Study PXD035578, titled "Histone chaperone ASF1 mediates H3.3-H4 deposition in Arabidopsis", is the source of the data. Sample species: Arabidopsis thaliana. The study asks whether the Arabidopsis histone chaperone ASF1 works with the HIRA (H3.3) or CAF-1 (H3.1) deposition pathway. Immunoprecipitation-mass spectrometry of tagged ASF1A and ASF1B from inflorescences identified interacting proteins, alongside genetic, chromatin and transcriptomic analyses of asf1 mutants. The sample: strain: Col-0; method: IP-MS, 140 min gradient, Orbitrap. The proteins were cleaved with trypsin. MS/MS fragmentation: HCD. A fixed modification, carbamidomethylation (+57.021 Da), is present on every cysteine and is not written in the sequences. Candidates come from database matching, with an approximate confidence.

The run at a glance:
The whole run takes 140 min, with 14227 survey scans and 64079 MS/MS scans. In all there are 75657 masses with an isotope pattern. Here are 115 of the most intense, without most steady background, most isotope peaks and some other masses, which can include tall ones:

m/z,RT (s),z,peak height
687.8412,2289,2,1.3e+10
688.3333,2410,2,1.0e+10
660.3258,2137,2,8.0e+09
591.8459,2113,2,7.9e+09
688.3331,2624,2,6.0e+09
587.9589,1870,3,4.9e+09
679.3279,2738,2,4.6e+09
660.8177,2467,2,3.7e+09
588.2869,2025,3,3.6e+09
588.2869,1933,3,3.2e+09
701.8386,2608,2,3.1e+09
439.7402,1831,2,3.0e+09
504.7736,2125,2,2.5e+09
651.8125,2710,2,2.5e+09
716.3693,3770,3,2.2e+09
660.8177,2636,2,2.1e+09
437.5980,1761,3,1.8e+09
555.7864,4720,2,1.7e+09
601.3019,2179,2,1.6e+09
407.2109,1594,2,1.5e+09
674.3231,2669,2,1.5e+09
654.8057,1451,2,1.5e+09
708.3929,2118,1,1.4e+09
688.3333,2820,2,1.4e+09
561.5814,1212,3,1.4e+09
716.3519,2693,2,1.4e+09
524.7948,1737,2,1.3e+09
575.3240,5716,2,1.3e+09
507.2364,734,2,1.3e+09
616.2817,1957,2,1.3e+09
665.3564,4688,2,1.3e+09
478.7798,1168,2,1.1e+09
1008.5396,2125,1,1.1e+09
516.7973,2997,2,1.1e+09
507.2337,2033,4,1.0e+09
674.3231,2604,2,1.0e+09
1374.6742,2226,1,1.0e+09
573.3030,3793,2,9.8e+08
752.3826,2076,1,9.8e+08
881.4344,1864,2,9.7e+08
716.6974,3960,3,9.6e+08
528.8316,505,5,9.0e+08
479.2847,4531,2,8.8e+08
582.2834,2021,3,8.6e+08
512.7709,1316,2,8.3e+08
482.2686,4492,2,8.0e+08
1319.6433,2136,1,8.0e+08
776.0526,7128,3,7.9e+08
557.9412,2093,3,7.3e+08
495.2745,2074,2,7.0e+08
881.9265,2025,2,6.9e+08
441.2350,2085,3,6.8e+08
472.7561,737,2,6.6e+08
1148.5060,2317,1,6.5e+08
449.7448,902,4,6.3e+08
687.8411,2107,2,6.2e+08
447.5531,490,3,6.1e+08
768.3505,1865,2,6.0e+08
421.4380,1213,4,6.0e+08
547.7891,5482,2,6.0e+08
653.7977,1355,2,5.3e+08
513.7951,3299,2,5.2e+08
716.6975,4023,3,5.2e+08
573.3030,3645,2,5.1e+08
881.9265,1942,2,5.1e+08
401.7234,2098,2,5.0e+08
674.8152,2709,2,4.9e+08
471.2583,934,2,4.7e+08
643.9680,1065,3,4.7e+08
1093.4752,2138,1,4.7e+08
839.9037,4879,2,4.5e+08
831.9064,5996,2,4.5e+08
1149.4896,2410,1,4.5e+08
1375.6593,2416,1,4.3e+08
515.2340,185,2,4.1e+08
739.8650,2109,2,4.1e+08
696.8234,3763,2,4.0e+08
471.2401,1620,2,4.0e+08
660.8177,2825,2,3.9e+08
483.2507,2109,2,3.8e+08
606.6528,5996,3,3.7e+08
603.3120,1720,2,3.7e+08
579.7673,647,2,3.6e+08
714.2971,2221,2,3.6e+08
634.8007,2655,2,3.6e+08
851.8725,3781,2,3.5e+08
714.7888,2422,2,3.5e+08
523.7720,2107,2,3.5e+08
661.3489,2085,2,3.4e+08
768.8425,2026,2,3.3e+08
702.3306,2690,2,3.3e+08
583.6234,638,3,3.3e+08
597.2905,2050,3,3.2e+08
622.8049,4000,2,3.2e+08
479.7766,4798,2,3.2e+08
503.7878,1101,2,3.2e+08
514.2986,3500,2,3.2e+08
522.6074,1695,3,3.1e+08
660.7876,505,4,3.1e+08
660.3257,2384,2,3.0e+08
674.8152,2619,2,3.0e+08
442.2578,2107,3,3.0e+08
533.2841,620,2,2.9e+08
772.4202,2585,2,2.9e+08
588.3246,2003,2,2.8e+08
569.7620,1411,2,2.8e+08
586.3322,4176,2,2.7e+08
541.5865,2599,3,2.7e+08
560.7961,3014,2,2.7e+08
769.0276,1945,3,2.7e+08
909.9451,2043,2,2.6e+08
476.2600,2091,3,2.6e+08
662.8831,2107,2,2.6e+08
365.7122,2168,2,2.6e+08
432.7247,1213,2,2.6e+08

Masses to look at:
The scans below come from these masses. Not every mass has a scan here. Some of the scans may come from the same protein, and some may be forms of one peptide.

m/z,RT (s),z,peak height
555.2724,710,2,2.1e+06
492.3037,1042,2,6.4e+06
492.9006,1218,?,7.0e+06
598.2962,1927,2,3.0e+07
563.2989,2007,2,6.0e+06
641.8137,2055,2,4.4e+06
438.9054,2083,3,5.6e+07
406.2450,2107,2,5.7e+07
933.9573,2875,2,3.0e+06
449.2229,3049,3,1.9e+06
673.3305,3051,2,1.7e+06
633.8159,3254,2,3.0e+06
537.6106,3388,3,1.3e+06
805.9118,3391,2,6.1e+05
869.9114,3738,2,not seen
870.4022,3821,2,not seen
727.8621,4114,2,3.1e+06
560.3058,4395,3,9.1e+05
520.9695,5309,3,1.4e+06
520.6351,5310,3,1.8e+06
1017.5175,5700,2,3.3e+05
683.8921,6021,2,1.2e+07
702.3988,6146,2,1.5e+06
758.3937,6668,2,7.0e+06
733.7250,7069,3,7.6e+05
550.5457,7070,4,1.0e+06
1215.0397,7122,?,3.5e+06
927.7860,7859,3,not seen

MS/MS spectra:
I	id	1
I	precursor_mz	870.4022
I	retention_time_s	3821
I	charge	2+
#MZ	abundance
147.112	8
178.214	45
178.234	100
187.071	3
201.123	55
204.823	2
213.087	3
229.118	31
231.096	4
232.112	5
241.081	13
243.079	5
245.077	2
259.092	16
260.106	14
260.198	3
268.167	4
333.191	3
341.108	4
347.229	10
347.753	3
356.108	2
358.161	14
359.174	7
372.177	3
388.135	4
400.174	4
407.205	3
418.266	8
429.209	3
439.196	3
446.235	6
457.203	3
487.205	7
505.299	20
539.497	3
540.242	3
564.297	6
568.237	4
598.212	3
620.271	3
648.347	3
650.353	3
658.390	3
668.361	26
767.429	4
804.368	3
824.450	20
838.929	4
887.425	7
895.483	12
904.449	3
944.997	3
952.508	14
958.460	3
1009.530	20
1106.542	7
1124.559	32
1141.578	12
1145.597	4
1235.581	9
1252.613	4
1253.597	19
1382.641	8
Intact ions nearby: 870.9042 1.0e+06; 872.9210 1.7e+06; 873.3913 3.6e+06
Likeliest peptide: DLEEEN(deam)GGAGVYSASLK
Est. probability: 0.99
Runners-up: n/a
Peaks accounted for: 147.11 y1 | 201.12 a2 | 229.12 b2 | 231.10 internal EE-CO | 241.08 internal EE-H2O | 245.08 internal EN(deam) | 259.09 internal EE | 260.20 y2 | 347.23 y3 | 358.16 b3 | 372.18 internal LEE | 388.14 internal EEE | 418.27 y4 | 487.21 b4 | 505.30 y5 | 650.35 y6-H2O | 668.36 y6 | 767.43 y7 | 804.37 y16-NH3^2+ | 824.45 y8 | 895.48 y9 | 952.51 y10 | 1009.53 y11 | 1106.54 y12-H2O | 1124.56 y12 | 1235.58 y13-H2O | 1253.60 y13 | 1382.64 y14

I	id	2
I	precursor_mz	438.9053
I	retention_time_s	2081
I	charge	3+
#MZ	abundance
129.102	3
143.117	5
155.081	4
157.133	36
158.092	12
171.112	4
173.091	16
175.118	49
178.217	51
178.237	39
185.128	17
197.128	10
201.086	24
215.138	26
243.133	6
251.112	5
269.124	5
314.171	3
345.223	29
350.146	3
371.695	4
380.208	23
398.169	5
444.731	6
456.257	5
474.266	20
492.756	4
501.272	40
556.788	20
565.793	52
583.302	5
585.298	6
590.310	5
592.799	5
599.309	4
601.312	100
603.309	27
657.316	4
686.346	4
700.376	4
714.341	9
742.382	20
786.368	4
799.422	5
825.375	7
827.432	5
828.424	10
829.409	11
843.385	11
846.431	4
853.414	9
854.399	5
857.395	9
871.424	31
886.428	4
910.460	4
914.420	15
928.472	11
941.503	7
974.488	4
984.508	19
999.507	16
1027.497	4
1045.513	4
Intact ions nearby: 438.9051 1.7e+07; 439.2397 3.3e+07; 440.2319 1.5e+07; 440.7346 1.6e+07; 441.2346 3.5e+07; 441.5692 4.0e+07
Likeliest peptide: LAELEREEGIR
Est. probability: 0.99
Runners-up: n/a
Peaks accounted for: 143.12 internal GI-CO | 157.13 a2 | 158.09 y1-NH3 | 171.11 internal GI | 173.09 internal AE-CO | 175.12 y1 | 185.13 b2 | 201.09 internal AE | 215.14 internal EL-CO | 243.13 internal EL | 314.17 b3 | 345.22 y3 | 371.70 y6-NH3^2+ | 380.21 y6^2+ | 444.73 y7^2+ | 456.26 y4-H2O | 474.27 y4 | 492.76 y8-NH3^2+ | 501.27 y8^2+ | 556.79 y9-H2O^2+ | 565.79 y9^2+ | 585.30 y5-H2O | 592.80 y10-NH3^2+ | 601.31 y10^2+ | 603.31 y5 | 742.38 y6-NH3 | 871.42 y7-NH3 | 984.51 y8-NH3 | 999.51 a9 | 1027.50 b9

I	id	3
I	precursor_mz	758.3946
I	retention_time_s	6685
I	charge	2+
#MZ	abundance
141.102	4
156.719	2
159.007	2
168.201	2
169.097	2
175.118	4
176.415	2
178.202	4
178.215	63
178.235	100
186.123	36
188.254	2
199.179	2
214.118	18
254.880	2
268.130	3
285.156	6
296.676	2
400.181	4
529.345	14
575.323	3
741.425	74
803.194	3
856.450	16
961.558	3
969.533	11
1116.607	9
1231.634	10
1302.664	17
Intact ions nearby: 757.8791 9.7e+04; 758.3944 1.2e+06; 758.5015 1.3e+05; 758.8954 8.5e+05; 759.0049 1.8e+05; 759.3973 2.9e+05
Likeliest peptide: NVADFIDPDILQR
Est. probability: 0.99
Runners-up: n/a
Peaks accounted for: 175.12 y1 | 186.12 a2 | 214.12 b2 | 268.13 b3-NH3 | 285.16 b3 | 400.18 b4 | 529.35 y4 | 741.43 y6 | 856.45 y7 | 969.53 y8 | 1116.61 y9 | 1231.63 y10 | 1302.66 y11

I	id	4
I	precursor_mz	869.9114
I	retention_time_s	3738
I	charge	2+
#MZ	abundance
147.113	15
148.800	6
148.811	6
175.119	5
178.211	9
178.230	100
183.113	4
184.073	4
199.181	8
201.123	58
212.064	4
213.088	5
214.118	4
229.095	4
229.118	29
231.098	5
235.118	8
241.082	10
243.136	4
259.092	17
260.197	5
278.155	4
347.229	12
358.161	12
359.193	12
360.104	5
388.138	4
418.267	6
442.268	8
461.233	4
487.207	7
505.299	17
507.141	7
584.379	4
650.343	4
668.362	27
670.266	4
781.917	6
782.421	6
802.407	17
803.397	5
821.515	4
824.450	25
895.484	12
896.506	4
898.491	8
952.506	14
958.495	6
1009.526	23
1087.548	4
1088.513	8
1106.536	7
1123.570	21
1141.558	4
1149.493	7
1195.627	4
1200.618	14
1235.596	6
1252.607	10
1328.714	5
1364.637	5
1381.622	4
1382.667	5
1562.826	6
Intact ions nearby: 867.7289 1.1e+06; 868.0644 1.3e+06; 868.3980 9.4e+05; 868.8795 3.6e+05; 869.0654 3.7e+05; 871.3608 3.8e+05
Relative to scan 1, the neutral mass is about 0.98 Da lighter. The peaks in common include scan 1's y3, y4, y5, y6, y8, y9, y10 and y11. Moved by the same mass: scan 1's y12 to 1123.57, y13 to 1252.61.
Likeliest peptide: DLEEENGGAGVYSASLK
Est. probability: 0.99
Runners-up: n/a
Peaks accounted for: 147.11 y1 | 201.12 a2 | 229.10 internal NGG | 229.12 b2 | 231.10 internal EE-CO | 241.08 internal EE-H2O | 243.14 internal LE | 259.09 internal EE | 260.20 y2 | 347.23 y3 | 358.16 b3 | 359.19 internal SASL | 388.14 internal EEE | 418.27 y4 | 487.21 b4 | 505.30 y5 | 650.34 y6-H2O | 668.36 y6 | 803.40 y16-H2O^2+ | 824.45 y8 | 895.48 y9 | 952.51 y10 | 1009.53 y11 | 1106.54 y12-NH3 | 1123.57 y12 | 1235.60 y13-NH3 | 1252.61 y13 | 1364.64 y14-NH3

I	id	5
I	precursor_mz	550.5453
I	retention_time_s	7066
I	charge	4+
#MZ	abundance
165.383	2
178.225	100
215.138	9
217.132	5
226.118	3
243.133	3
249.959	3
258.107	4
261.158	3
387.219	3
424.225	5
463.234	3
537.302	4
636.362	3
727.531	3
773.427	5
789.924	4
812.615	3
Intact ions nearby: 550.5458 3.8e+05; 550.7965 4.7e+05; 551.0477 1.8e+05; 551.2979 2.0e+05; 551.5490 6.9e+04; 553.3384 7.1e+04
Likeliest peptide: LEQIHPFYGDLLHVLYNK
Est. probability: 0.90
Runners-up: n/a
Peaks accounted for: 215.14 a2 | 243.13 b2 | 261.16 y2 | 387.22 y6^2+ | 424.23 y3 | 537.30 y4 | 636.36 y5 | 773.43 y6 | 789.92 y13^2+

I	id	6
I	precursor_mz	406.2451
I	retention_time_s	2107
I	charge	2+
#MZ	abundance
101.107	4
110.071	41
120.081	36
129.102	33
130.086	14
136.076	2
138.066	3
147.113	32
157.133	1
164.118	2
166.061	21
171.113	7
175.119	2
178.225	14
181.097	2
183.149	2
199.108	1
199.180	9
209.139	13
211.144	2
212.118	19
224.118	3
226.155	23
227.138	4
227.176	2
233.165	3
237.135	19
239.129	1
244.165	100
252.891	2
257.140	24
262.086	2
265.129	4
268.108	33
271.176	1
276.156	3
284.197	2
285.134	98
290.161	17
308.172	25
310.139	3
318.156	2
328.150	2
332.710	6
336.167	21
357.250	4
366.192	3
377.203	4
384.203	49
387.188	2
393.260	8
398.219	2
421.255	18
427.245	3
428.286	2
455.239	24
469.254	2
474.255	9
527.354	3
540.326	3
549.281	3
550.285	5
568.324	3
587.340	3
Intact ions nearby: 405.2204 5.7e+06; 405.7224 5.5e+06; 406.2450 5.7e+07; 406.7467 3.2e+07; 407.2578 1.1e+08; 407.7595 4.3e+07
Likeliest peptide: FHVAIPK
Est. probability: 0.99
Runners-up: n/a
Peaks accounted for: 101.11 immonium K | 110.07 immonium H | 120.08 immonium F | 129.10 y1-H2O | 130.09 y1-NH3 | 147.11 y1 | 171.11 internal VA | 183.15 internal IP-CO | 209.14 internal HV-CO | 211.14 internal IP | 226.16 y2-H2O | 227.14 y2-NH3 | 237.14 internal HV | 244.17 y2 | 257.14 a2 | 284.20 internal VAI | 285.13 b2 | 308.17 internal HVA | 332.71 y6^2+ | 357.25 y3 | 366.19 b3-H2O | 384.20 b3 | 421.26 internal HVAI | 427.25 a4 | 428.29 y4 | 455.24 b4 | 527.35 y5 | 540.33 a5 | 568.32 b5

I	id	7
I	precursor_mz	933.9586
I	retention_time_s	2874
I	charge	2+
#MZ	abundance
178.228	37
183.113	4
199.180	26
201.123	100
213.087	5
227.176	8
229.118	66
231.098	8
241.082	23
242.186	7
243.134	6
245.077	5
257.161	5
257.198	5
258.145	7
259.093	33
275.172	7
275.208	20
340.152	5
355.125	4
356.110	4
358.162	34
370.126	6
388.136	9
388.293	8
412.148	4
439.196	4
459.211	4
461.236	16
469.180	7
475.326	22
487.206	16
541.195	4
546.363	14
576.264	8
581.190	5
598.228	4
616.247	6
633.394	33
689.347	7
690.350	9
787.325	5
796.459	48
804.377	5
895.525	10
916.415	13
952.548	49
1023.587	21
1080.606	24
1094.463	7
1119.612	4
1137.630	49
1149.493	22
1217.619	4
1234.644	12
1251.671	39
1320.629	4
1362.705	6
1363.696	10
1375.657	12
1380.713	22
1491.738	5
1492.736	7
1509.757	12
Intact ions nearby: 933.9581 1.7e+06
Relative to scan 4, the neutral mass is about 128.09 Da heavier. The peaks in common include scan 4's b2, b3 and b4. Moved by the same mass: scan 4's y1 to 275.21 (y2 here), y2 to 388.29 (y3 here), y3 to 475.33 (y4 here), y4 to 546.36 (y5 here), y5 to 633.39 (y6 here).
Likeliest peptide: DLEEENGGAGVYSASLKK
Est. probability: 0.99
Runners-up: n/a
Peaks accounted for: 201.12 a2 | 229.12 b2 | 231.10 internal EE-CO | 241.08 internal EE-H2O | 242.19 internal LK | 243.13 internal LE | 257.20 y2-H2O | 259.09 internal EE | 275.21 y2 | 340.15 b3-H2O | 358.16 b3 | 370.13 internal EEE-H2O | 388.14 internal EEE | 388.29 y3 | 459.21 a4 | 475.33 y4 | 487.21 b4 | 546.36 y5 | 616.25 b5 | 633.39 y6 | 796.46 y7 | 895.53 y8 | 952.55 y9 | 1023.59 y10 | 1080.61 y11 | 1119.61 y12-H2O | 1137.63 y12 | 1234.64 y13-NH3 | 1251.67 y13 | 1362.71 y14-H2O | 1363.70 y14-NH3 | 1380.71 y14 | 1491.74 y15-H2O | 1492.74 y15-NH3 | 1509.76 y15

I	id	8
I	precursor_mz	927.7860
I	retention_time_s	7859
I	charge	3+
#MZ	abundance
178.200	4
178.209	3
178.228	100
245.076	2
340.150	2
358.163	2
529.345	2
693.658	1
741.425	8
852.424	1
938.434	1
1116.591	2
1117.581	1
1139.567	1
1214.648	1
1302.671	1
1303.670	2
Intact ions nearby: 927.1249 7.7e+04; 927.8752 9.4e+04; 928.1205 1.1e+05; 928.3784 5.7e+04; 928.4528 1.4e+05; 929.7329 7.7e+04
Relative to scan 3, the neutral mass is about 1265.56 Da heavier. Shared peaks include that scan's y4, y6, y9 and y11.
Likeliest peptide: EDIM(ox)PEILDGHNVADFIDPDILQR
Est. probability: 0.90
Runners-up: n/a
Peaks accounted for: 245.08 b2 | 340.15 b3-H2O | 358.16 b3 | 529.35 y4 | 741.43 y6 | 1116.59 y9 | 1302.67 y11 | 1303.67 y11 isotope

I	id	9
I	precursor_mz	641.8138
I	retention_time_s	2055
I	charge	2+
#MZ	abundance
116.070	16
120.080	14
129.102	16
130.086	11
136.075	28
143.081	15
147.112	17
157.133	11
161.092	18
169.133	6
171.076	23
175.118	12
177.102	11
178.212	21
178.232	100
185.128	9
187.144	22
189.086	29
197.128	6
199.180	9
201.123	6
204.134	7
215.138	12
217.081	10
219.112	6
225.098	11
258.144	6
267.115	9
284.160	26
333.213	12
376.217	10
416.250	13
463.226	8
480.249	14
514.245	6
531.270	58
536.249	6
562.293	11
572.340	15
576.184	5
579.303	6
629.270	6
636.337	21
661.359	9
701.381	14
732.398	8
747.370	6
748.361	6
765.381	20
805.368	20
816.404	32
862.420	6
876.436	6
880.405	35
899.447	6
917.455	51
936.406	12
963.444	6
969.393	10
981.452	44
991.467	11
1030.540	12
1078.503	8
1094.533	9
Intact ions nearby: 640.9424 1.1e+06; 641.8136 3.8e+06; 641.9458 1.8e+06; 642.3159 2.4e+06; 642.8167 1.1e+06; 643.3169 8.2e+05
Likeliest peptide: STLTDEGVM(ox)SVK
Est. probability: 0.99
Runners-up: n/a
Peaks accounted for: 129.10 y1-H2O | 130.09 y1-NH3 | 147.11 y1 | 161.09 a2 | 171.08 b2-H2O | 189.09 b2 | 284.16 b3-H2O | 333.21 y3 | 416.25 y4-CH4SO | 463.23 y4-NH3 | 480.25 y4 | 562.29 y5-NH3 | 572.34 y6-CH4SO | 629.27 b6-H2O | 636.34 y6 | 701.38 y7-CH4SO | 747.37 y7-H2O | 765.38 y7 | 816.40 y8-CH4SO | 880.41 y8 | 917.46 y9-CH4SO | 963.44 y9-H2O | 981.45 y9 | 1030.54 y10-CH4SO | 1094.53 y10

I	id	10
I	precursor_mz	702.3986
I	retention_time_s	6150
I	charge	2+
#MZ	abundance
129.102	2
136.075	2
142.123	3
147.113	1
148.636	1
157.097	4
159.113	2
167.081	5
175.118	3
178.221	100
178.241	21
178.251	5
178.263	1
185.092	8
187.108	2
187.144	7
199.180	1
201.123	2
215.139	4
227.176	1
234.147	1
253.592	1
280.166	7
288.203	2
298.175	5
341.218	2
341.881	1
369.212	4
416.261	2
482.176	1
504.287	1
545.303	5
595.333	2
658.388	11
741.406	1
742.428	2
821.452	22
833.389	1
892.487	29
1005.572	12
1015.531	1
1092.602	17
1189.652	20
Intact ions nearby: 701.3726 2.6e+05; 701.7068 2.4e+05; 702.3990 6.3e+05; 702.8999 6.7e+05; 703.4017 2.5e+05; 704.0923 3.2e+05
Likeliest peptide: ITPSLAYLEQIR
Est. probability: 0.99
Runners-up: n/a
Peaks accounted for: 136.08 immonium Y | 157.10 internal PS-CO | 167.08 internal PS-H2O | 175.12 y1 | 185.09 internal PS | 187.14 a2 | 201.12 internal SL | 215.14 b2 | 280.17 internal PSL-H2O | 288.20 y2 | 298.18 internal PSL | 369.21 internal PSLA | 416.26 y3 | 545.30 y4 | 595.33 y10^2+ | 658.39 y5 | 821.45 y6 | 892.49 y7 | 1005.57 y8 | 1092.60 y9 | 1189.65 y10

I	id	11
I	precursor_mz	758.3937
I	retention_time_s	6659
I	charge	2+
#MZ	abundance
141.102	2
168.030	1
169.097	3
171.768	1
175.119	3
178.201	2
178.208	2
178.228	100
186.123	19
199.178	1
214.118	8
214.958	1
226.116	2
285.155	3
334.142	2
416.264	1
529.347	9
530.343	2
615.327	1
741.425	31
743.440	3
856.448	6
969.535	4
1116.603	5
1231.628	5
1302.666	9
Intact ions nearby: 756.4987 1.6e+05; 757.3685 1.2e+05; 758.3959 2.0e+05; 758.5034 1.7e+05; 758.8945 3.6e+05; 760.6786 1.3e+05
Same precursor as scan 3 and at about the same time. Recurring here: scan 3's y1, y4, y6, y7, y8, y9, y10 and y11.
Likeliest peptide: NVADFIDPDILQR
Est. probability: 0.99
Runners-up: n/a
Peaks accounted for: 175.12 y1 | 186.12 a2 | 214.12 b2 | 285.16 b3 | 334.14 internal ADF | 416.26 y3 | 529.35 y4 | 741.43 y6 | 856.45 y7 | 969.54 y8 | 1116.60 y9 | 1231.63 y10 | 1302.67 y11

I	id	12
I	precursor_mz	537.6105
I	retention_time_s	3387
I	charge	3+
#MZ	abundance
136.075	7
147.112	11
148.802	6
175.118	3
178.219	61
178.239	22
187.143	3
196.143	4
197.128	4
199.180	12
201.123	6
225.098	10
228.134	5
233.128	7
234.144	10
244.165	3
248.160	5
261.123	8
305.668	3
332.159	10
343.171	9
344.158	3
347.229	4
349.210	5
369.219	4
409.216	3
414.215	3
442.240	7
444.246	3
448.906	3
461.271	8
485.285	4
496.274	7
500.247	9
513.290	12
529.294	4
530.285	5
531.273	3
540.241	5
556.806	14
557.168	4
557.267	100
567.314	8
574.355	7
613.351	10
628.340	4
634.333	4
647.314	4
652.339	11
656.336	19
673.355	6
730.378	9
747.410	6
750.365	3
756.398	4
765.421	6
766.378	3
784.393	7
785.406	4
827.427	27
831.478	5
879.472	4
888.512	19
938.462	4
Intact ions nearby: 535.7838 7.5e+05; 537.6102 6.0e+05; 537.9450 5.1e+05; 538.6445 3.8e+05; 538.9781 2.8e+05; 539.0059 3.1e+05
Likeliest peptide: RADVDVQPYAFTTK
Est. probability: 0.99
Runners-up: n/a
Peaks accounted for: 136.08 immonium Y | 147.11 y1 | 228.13 internal VQ | 233.13 internal PY-CO | 248.16 y2 | 261.12 internal PY | 332.16 internal PYA | 343.17 b3 | 349.21 y3 | 414.22 y7^2+ | 442.24 b4 | 496.27 y4 | 540.24 b5-NH3 | 557.27 b5 | 567.31 y5 | 628.34 a6 | 656.34 b6 | 730.38 y6 | 756.40 a7 | 766.38 b7-H2O | 784.39 b7 | 827.43 y7 | 938.46 y8-NH3

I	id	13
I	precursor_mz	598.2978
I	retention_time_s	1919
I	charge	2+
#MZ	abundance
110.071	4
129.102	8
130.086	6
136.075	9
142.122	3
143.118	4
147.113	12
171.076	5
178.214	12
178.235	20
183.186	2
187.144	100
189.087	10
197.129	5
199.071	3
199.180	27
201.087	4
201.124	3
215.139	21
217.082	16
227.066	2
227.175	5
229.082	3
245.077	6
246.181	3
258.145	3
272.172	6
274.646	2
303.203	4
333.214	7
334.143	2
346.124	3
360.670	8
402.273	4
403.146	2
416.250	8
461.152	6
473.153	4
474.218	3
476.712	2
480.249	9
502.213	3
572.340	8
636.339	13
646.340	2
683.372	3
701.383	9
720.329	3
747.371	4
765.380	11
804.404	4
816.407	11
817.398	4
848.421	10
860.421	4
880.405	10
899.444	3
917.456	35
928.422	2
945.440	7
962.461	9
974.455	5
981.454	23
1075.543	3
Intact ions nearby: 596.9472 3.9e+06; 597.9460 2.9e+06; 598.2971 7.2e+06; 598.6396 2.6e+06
Compared with scan 9, this peptide measures about 87.03 Da lighter. Recurring here: scan 9's y1, y3, y4, y6, y7, y8 and y9.
Likeliest peptide: TLTDEGVM(ox)SVK
Est. probability: 0.99
Runners-up: n/a
Peaks accounted for: 129.10 y1-H2O | 130.09 y1-NH3 | 147.11 y1 | 187.14 a2 | 189.09 internal TD-CO | 197.13 b2-H2O | 199.07 internal TD-H2O | 215.14 b2 | 217.08 internal TD | 227.07 internal DE-H2O | 245.08 internal DE | 246.18 y2 | 333.21 y3 | 334.14 internal VM(ox)S | 346.12 internal TDE | 403.15 internal TDEG | 416.25 y4-CH4SO | 480.25 y4 | 572.34 y6-CH4SO | 636.34 y6 | 701.38 y7-CH4SO | 747.37 y7-H2O | 765.38 y7 | 816.41 y8-CH4SO | 880.41 y8 | 917.46 y9-CH4SO | 981.45 y9

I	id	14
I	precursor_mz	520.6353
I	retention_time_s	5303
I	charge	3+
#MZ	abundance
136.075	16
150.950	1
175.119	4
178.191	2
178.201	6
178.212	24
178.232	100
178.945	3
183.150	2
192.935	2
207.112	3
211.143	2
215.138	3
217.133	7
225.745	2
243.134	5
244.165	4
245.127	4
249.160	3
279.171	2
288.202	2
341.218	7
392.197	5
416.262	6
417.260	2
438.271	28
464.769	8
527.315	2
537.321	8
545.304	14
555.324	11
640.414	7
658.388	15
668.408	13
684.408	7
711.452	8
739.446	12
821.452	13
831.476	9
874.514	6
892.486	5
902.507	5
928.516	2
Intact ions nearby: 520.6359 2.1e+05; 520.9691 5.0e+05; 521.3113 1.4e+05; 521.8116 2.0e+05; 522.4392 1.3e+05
Relative to scan 10, this peptide measures about 156.10 Da heavier. Recurring here: that scan's y1, y2, y3, y4, y5, y6 and y7.
Likeliest peptide: RITPSLAYLEQIR
Est. probability: 0.99
Runners-up: n/a
Peaks accounted for: 136.08 immonium Y | 175.12 y1 | 288.20 y2 | 416.26 y3 | 545.30 y4 | 555.32 b5 | 640.41 a6 | 658.39 y5 | 668.41 b6 | 711.45 a7 | 739.45 b7 | 821.45 y6 | 874.51 a8 | 892.49 y7 | 902.51 b8
Probably mixed in: IPFFVPPPK (2+), giving 211.14 b2 | 244.17 y2 | 341.22 y3 | 438.27 y4 | 684.41 y6 | 831.48 y7

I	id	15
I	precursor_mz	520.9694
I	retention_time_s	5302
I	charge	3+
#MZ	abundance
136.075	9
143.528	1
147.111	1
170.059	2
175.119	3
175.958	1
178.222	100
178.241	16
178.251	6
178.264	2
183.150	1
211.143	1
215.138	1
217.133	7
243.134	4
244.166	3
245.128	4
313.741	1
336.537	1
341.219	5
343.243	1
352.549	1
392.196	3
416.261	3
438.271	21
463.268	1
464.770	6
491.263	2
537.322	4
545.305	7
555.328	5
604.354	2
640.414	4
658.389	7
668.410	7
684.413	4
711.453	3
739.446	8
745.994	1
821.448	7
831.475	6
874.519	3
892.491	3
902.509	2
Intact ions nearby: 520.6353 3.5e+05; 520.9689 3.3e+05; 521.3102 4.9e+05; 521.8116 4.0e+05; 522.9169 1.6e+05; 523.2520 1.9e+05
Likeliest peptide: RITPSLAYLEQIR at M+1
Est. probability: 0.99
Runners-up: n/a
Peaks accounted for: 136.08 immonium Y | 175.12 y1 | 343.24 a3 | 416.26 y3 | 545.31 y4 | 555.33 b5 | 640.41 a6 | 658.39 y5 | 668.41 b6 | 711.45 a7 | 739.45 b7 | 821.45 y6 | 874.52 a8 | 892.49 y7 | 902.51 b8

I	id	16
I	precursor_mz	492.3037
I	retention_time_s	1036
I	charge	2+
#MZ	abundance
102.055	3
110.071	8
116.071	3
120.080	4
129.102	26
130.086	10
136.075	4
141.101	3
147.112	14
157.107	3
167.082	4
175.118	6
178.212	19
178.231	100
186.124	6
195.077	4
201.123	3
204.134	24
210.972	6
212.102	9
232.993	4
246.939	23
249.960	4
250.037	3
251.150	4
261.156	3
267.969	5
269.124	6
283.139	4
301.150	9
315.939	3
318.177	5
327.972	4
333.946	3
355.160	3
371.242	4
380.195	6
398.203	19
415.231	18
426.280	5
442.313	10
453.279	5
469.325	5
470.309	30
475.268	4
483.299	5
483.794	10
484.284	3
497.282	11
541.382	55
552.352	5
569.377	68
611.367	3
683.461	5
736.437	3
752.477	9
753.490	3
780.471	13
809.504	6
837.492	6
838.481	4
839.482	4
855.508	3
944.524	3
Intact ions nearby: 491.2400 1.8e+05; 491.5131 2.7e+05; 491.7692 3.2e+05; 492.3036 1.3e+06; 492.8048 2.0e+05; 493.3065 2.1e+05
Likeliest peptide: RITVVPNGK
Est. probability: 0.99
Runners-up: n/a
Peaks accounted for: 129.10 y1-H2O | 130.09 y1-NH3 | 147.11 y1 | 186.12 y2-H2O | 204.13 y2 | 269.12 internal PNG | 301.15 y3-NH3 | 318.18 y3 | 371.24 b3 | 398.20 y4-NH3 | 415.23 y4 | 442.31 a4 | 453.28 b4-NH3 | 470.31 b4 | 483.30 p-H2O^2+ | 483.79 p-NH3^2+ | 541.38 a5 | 552.35 b5-NH3 | 569.38 b5 | 752.48 a7 | 780.47 b7 | 809.50 a8 | 837.49 b8

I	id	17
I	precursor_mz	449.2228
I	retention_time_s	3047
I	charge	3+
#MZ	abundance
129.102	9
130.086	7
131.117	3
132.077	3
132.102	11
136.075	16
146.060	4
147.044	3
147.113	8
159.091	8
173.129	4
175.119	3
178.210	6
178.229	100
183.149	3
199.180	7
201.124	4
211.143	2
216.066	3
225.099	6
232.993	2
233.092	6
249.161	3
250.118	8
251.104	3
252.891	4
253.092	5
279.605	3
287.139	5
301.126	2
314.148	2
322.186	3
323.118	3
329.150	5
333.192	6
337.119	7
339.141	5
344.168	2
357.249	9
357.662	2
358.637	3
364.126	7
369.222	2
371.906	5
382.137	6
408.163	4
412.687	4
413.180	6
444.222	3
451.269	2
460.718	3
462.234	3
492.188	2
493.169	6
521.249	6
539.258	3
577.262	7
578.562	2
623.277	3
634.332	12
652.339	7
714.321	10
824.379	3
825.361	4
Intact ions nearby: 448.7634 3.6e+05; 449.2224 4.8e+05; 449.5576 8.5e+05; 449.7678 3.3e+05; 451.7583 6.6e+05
Likeliest peptide: NYILQHDEWK
Est. probability: 0.90
Runners-up: n/a
Peaks accounted for: 129.10 y1-H2O | 130.09 y1-NH3 | 136.08 immonium Y | 147.11 y1 | 159.09 immonium W | 250.12 a2 | 333.19 y2 | 357.66 y5^2+ | 364.13 internal HDE-H2O | 382.14 internal HDE | 412.69 y6-H2O^2+ | 413.18 y6-NH3^2+ | 444.22 y3-H2O | 462.23 y3 | 577.26 y4 | 714.32 y5

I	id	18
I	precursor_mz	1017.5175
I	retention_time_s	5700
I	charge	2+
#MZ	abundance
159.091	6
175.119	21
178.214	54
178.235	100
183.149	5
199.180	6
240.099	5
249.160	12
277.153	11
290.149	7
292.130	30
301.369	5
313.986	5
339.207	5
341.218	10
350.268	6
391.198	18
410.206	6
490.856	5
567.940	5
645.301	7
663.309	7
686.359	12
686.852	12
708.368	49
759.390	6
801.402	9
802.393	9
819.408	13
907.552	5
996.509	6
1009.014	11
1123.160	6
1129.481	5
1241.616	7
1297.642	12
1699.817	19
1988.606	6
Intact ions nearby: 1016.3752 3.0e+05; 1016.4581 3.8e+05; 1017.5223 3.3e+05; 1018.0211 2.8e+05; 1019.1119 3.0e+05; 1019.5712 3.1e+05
Likeliest peptide: YQVIDTPGILDRPFEDR
Est. probability: 0.90
Runners-up: n/a
Peaks accounted for: 175.12 y1 | 290.15 y2 | 292.13 b2 | 341.22 internal QVI | 391.20 b3 | 645.30 y5-H2O | 663.31 y5 | 708.37 y12^2+ | 801.40 y6-H2O | 819.41 y6 | 1009.01 p-NH3^2+ | 1297.64 y11-NH3

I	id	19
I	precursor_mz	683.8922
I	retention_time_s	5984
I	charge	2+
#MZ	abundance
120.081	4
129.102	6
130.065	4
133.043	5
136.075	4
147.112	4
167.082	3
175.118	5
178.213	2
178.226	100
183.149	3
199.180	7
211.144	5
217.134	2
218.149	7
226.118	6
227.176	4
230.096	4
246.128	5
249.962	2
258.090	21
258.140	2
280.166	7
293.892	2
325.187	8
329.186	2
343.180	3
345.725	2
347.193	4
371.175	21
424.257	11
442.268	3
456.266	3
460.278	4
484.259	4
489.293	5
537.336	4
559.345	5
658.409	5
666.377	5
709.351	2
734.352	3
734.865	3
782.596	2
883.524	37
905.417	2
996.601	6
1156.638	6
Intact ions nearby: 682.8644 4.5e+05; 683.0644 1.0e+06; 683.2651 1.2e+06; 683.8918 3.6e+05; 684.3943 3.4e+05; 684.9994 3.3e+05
Likeliest peptide: LPCIPQVVLEAK
Est. probability: 0.99
Runners-up: n/a
Peaks accounted for: 129.10 y1-H2O | 133.04 immonium C(cam) | 147.11 y1 | 183.15 a2 | 211.14 b2 | 218.15 y2 | 325.19 internal PQV | 329.19 y3-H2O | 343.18 a3 | 347.19 y3 | 371.18 b3 | 424.26 internal PQVV | 442.27 y8^2+ | 456.27 a4 | 460.28 y4 | 484.26 b4 | 537.34 internal PQVVL | 559.35 y5 | 658.41 y6 | 883.52 y8 | 996.60 y9 | 1156.64 y10

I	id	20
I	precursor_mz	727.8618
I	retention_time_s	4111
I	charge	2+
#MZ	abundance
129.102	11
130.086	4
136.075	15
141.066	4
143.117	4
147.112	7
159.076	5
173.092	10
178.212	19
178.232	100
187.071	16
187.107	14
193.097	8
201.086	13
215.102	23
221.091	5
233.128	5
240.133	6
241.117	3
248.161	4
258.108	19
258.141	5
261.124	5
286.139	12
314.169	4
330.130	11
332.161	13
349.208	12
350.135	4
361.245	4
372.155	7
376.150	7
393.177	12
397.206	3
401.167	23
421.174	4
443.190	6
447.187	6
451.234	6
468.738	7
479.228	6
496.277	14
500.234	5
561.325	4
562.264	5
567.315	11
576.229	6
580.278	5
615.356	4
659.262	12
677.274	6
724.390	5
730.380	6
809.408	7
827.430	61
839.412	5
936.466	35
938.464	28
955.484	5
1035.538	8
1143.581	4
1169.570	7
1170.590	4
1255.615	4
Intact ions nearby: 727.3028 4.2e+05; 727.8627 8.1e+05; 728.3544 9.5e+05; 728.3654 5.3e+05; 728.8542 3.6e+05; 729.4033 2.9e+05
Compared with scan 12, the neutral mass is about 156.10 Da lighter. Shared peaks include scan 12's y1, y2, y3, y4, y5, y6 and y7. Shifted by that mass: that scan's b3 to 187.07 (b2 here), b4 to 286.14 (b3 here), b5 to 401.17 (b4 here), b6 to 500.23 (b5 here).
Likeliest peptide: ADVDVQPYAFTTK
Est. probability: 0.99
Runners-up: n/a
Peaks accounted for: 129.10 y1-H2O | 130.09 y1-NH3 | 136.08 immonium Y | 147.11 y1 | 159.08 a2 | 187.07 b2 | 248.16 y2 | 258.14 a3 | 286.14 b3 | 314.17 internal VDV | 330.13 internal DVD | 332.16 internal PYA | 349.21 y3 | 401.17 b4 | 479.23 internal PYAF | 496.28 y4 | 500.23 b5 | 567.32 y5 | 580.28 internal PYAFT | 730.38 y6 | 809.41 y7-H2O | 827.43 y7 | 938.46 y8-NH3 | 955.48 y8 | 1169.57 y10

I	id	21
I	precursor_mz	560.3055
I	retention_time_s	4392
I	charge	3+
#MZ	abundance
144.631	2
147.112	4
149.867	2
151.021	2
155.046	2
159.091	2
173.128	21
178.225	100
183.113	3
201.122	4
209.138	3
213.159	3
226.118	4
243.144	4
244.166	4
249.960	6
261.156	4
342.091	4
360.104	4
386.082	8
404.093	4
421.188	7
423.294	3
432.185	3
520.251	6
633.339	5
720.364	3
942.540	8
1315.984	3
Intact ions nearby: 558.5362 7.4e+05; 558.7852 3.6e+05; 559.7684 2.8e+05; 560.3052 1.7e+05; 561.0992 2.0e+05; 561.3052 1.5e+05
Likeliest peptide: SLFM(ox)NKPLVIVCNK
Est. probability: 0.99
Runners-up: n/a
Peaks accounted for: 147.11 y1 | 173.13 a2 | 183.11 b2-H2O | 201.12 b2 | 243.14 y2-H2O | 261.16 y2 | 421.19 y3 | 423.29 internal PLVI | 520.25 y4 | 633.34 y5 | 942.54 y8

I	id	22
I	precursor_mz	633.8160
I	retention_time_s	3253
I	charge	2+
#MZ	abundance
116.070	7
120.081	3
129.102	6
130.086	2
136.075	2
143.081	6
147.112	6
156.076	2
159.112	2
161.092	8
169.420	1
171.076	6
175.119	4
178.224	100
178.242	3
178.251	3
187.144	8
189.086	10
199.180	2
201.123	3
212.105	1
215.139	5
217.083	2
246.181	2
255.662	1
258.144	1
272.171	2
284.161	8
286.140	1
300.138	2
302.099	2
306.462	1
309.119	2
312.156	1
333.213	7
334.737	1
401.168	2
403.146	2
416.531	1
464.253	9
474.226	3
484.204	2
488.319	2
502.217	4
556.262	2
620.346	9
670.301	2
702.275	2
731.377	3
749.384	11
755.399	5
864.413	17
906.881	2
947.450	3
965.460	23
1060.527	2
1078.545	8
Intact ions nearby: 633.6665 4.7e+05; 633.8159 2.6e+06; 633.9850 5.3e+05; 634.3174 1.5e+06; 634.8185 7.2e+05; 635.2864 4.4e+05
Compared with scan 9, this peptide measures about 16.00 Da lighter. Shared peaks include that scan's b2, y1 and y3. Shifted by that mass: scan 9's y4 to 464.25, y6 to 620.35, y7 to 749.38, y8 to 864.41, y9 to 965.46.
Likeliest peptide: STLTDEGVMSVK
Est. probability: 0.99
Runners-up: n/a
Peaks accounted for: 129.10 y1-H2O | 130.09 y1-NH3 | 147.11 y1 | 161.09 a2 | 171.08 b2-H2O | 187.14 internal TL-CO | 189.09 b2 | 215.14 internal TL | 217.08 internal TD | 246.18 y2 | 284.16 b3-H2O | 286.14 internal EGV | 302.10 internal DEG | 333.21 y3 | 401.17 internal DEGV | 403.15 internal TDEG | 464.25 y4 | 474.23 y9-H2O^2+ | 620.35 y6 | 731.38 y7-H2O | 749.38 y7 | 864.41 y8 | 947.45 y9-H2O | 965.46 y9 | 1060.53 y10-H2O | 1078.55 y10

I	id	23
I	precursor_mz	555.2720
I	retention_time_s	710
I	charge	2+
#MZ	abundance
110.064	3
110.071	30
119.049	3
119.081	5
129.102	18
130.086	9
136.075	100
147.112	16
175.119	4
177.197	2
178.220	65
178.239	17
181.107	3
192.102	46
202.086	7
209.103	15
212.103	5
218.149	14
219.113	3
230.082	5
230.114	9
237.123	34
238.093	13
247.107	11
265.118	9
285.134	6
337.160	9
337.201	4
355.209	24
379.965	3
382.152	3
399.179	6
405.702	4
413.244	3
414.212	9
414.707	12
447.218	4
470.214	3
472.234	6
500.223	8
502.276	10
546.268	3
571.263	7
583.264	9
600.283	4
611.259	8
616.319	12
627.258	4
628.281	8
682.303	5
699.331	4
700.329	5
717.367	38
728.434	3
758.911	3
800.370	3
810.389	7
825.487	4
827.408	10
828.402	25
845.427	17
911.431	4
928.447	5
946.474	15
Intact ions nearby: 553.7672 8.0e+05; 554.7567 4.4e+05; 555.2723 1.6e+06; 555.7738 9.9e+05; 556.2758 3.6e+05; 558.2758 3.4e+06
Likeliest peptide: YTQTNFHAK
Est. probability: 0.99
Runners-up: n/a
Peaks accounted for: 110.07 immonium H | 129.10 y1-H2O | 130.09 y1-NH3 | 136.08 immonium Y | 147.11 y1 | 181.11 internal HA-CO | 209.10 internal HA | 212.10 internal TQ-H2O | 218.15 y2 | 230.11 internal TQ | 237.12 a2 | 247.11 b2-H2O | 265.12 b2 | 285.13 internal FH | 337.20 y3-H2O | 355.21 y3 | 399.18 internal NFH | 414.21 y7-H2O^2+ | 414.71 y7-NH3^2+ | 470.21 internal NFHA | 500.22 internal TNFH | 502.28 y4 | 546.27 p-H2O^2+ | 616.32 y5 | 717.37 y6 | 827.41 y7-H2O | 828.40 y7-NH3 | 845.43 y7 | 946.47 y8

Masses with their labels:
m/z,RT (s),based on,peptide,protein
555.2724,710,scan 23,YTQTNFHAK,At1g50920
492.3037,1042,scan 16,RITVVPNGK,At1g50920
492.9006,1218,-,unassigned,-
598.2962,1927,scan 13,TLTDEGVM(ox)SVK,At1g50920
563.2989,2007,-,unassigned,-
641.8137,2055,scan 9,STLTDEGVM(ox)SVK,At1g50920
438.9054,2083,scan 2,LAELEREEGIR,At1g50920
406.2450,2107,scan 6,FHVAIPK,At1g50920
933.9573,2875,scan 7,DLEEENGGAGVYSASLKK,At1g50920
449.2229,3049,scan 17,NYILQHDEWK,At1g50920
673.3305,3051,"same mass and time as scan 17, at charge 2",NYILQHDEWK,At1g50920
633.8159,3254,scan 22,STLTDEGVMSVK,At1g50920
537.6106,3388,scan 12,RADVDVQPYAFTTK,At1g50920
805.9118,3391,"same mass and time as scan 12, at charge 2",RADVDVQPYAFTTK,At1g50920
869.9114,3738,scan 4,DLEEENGGAGVYSASLK,At1g50920
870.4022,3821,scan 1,DLEEEN(deam)GGAGVYSASLK,At1g50920
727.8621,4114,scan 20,ADVDVQPYAFTTK,At1g50920
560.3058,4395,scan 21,SLFM(ox)NKPLVIVCNK,At1g50920
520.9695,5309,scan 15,RITPSLAYLEQIR at M+1,At1g50920
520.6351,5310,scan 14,RITPSLAYLEQIR,At1g50920
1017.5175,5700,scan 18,YQVIDTPGILDRPFEDR,At1g50920
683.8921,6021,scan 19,LPCIPQVVLEAK,At1g50920
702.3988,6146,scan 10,ITPSLAYLEQIR,At1g50920
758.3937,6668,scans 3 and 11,NVADFIDPDILQR,At1g50920
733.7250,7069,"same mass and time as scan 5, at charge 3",LEQIHPFYGDLLHVLYNK,At1g50920
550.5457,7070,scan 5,LEQIHPFYGDLLHVLYNK,At1g50920
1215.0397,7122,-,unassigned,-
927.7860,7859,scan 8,EDIM(ox)PEILDGHNVADFIDPDILQR,At1g50920

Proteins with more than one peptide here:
- Scans 1, 2, 3, 4, 5, 6, 7, 8, 9, 10, 11, 12, 13, 14, 15, 16, 17, 18, 19, 20, 21, 22 and 23: 19 peptides of Nucleolar GTP-binding protein 1 (At1g50920, Q9C6I8). These scans cover residues 8-16, 53-61, 72-89, 143-155, 190-203, 217-233, 277-290, 331-342, 370-376, 384-395 and 410-472 of its 671 residues.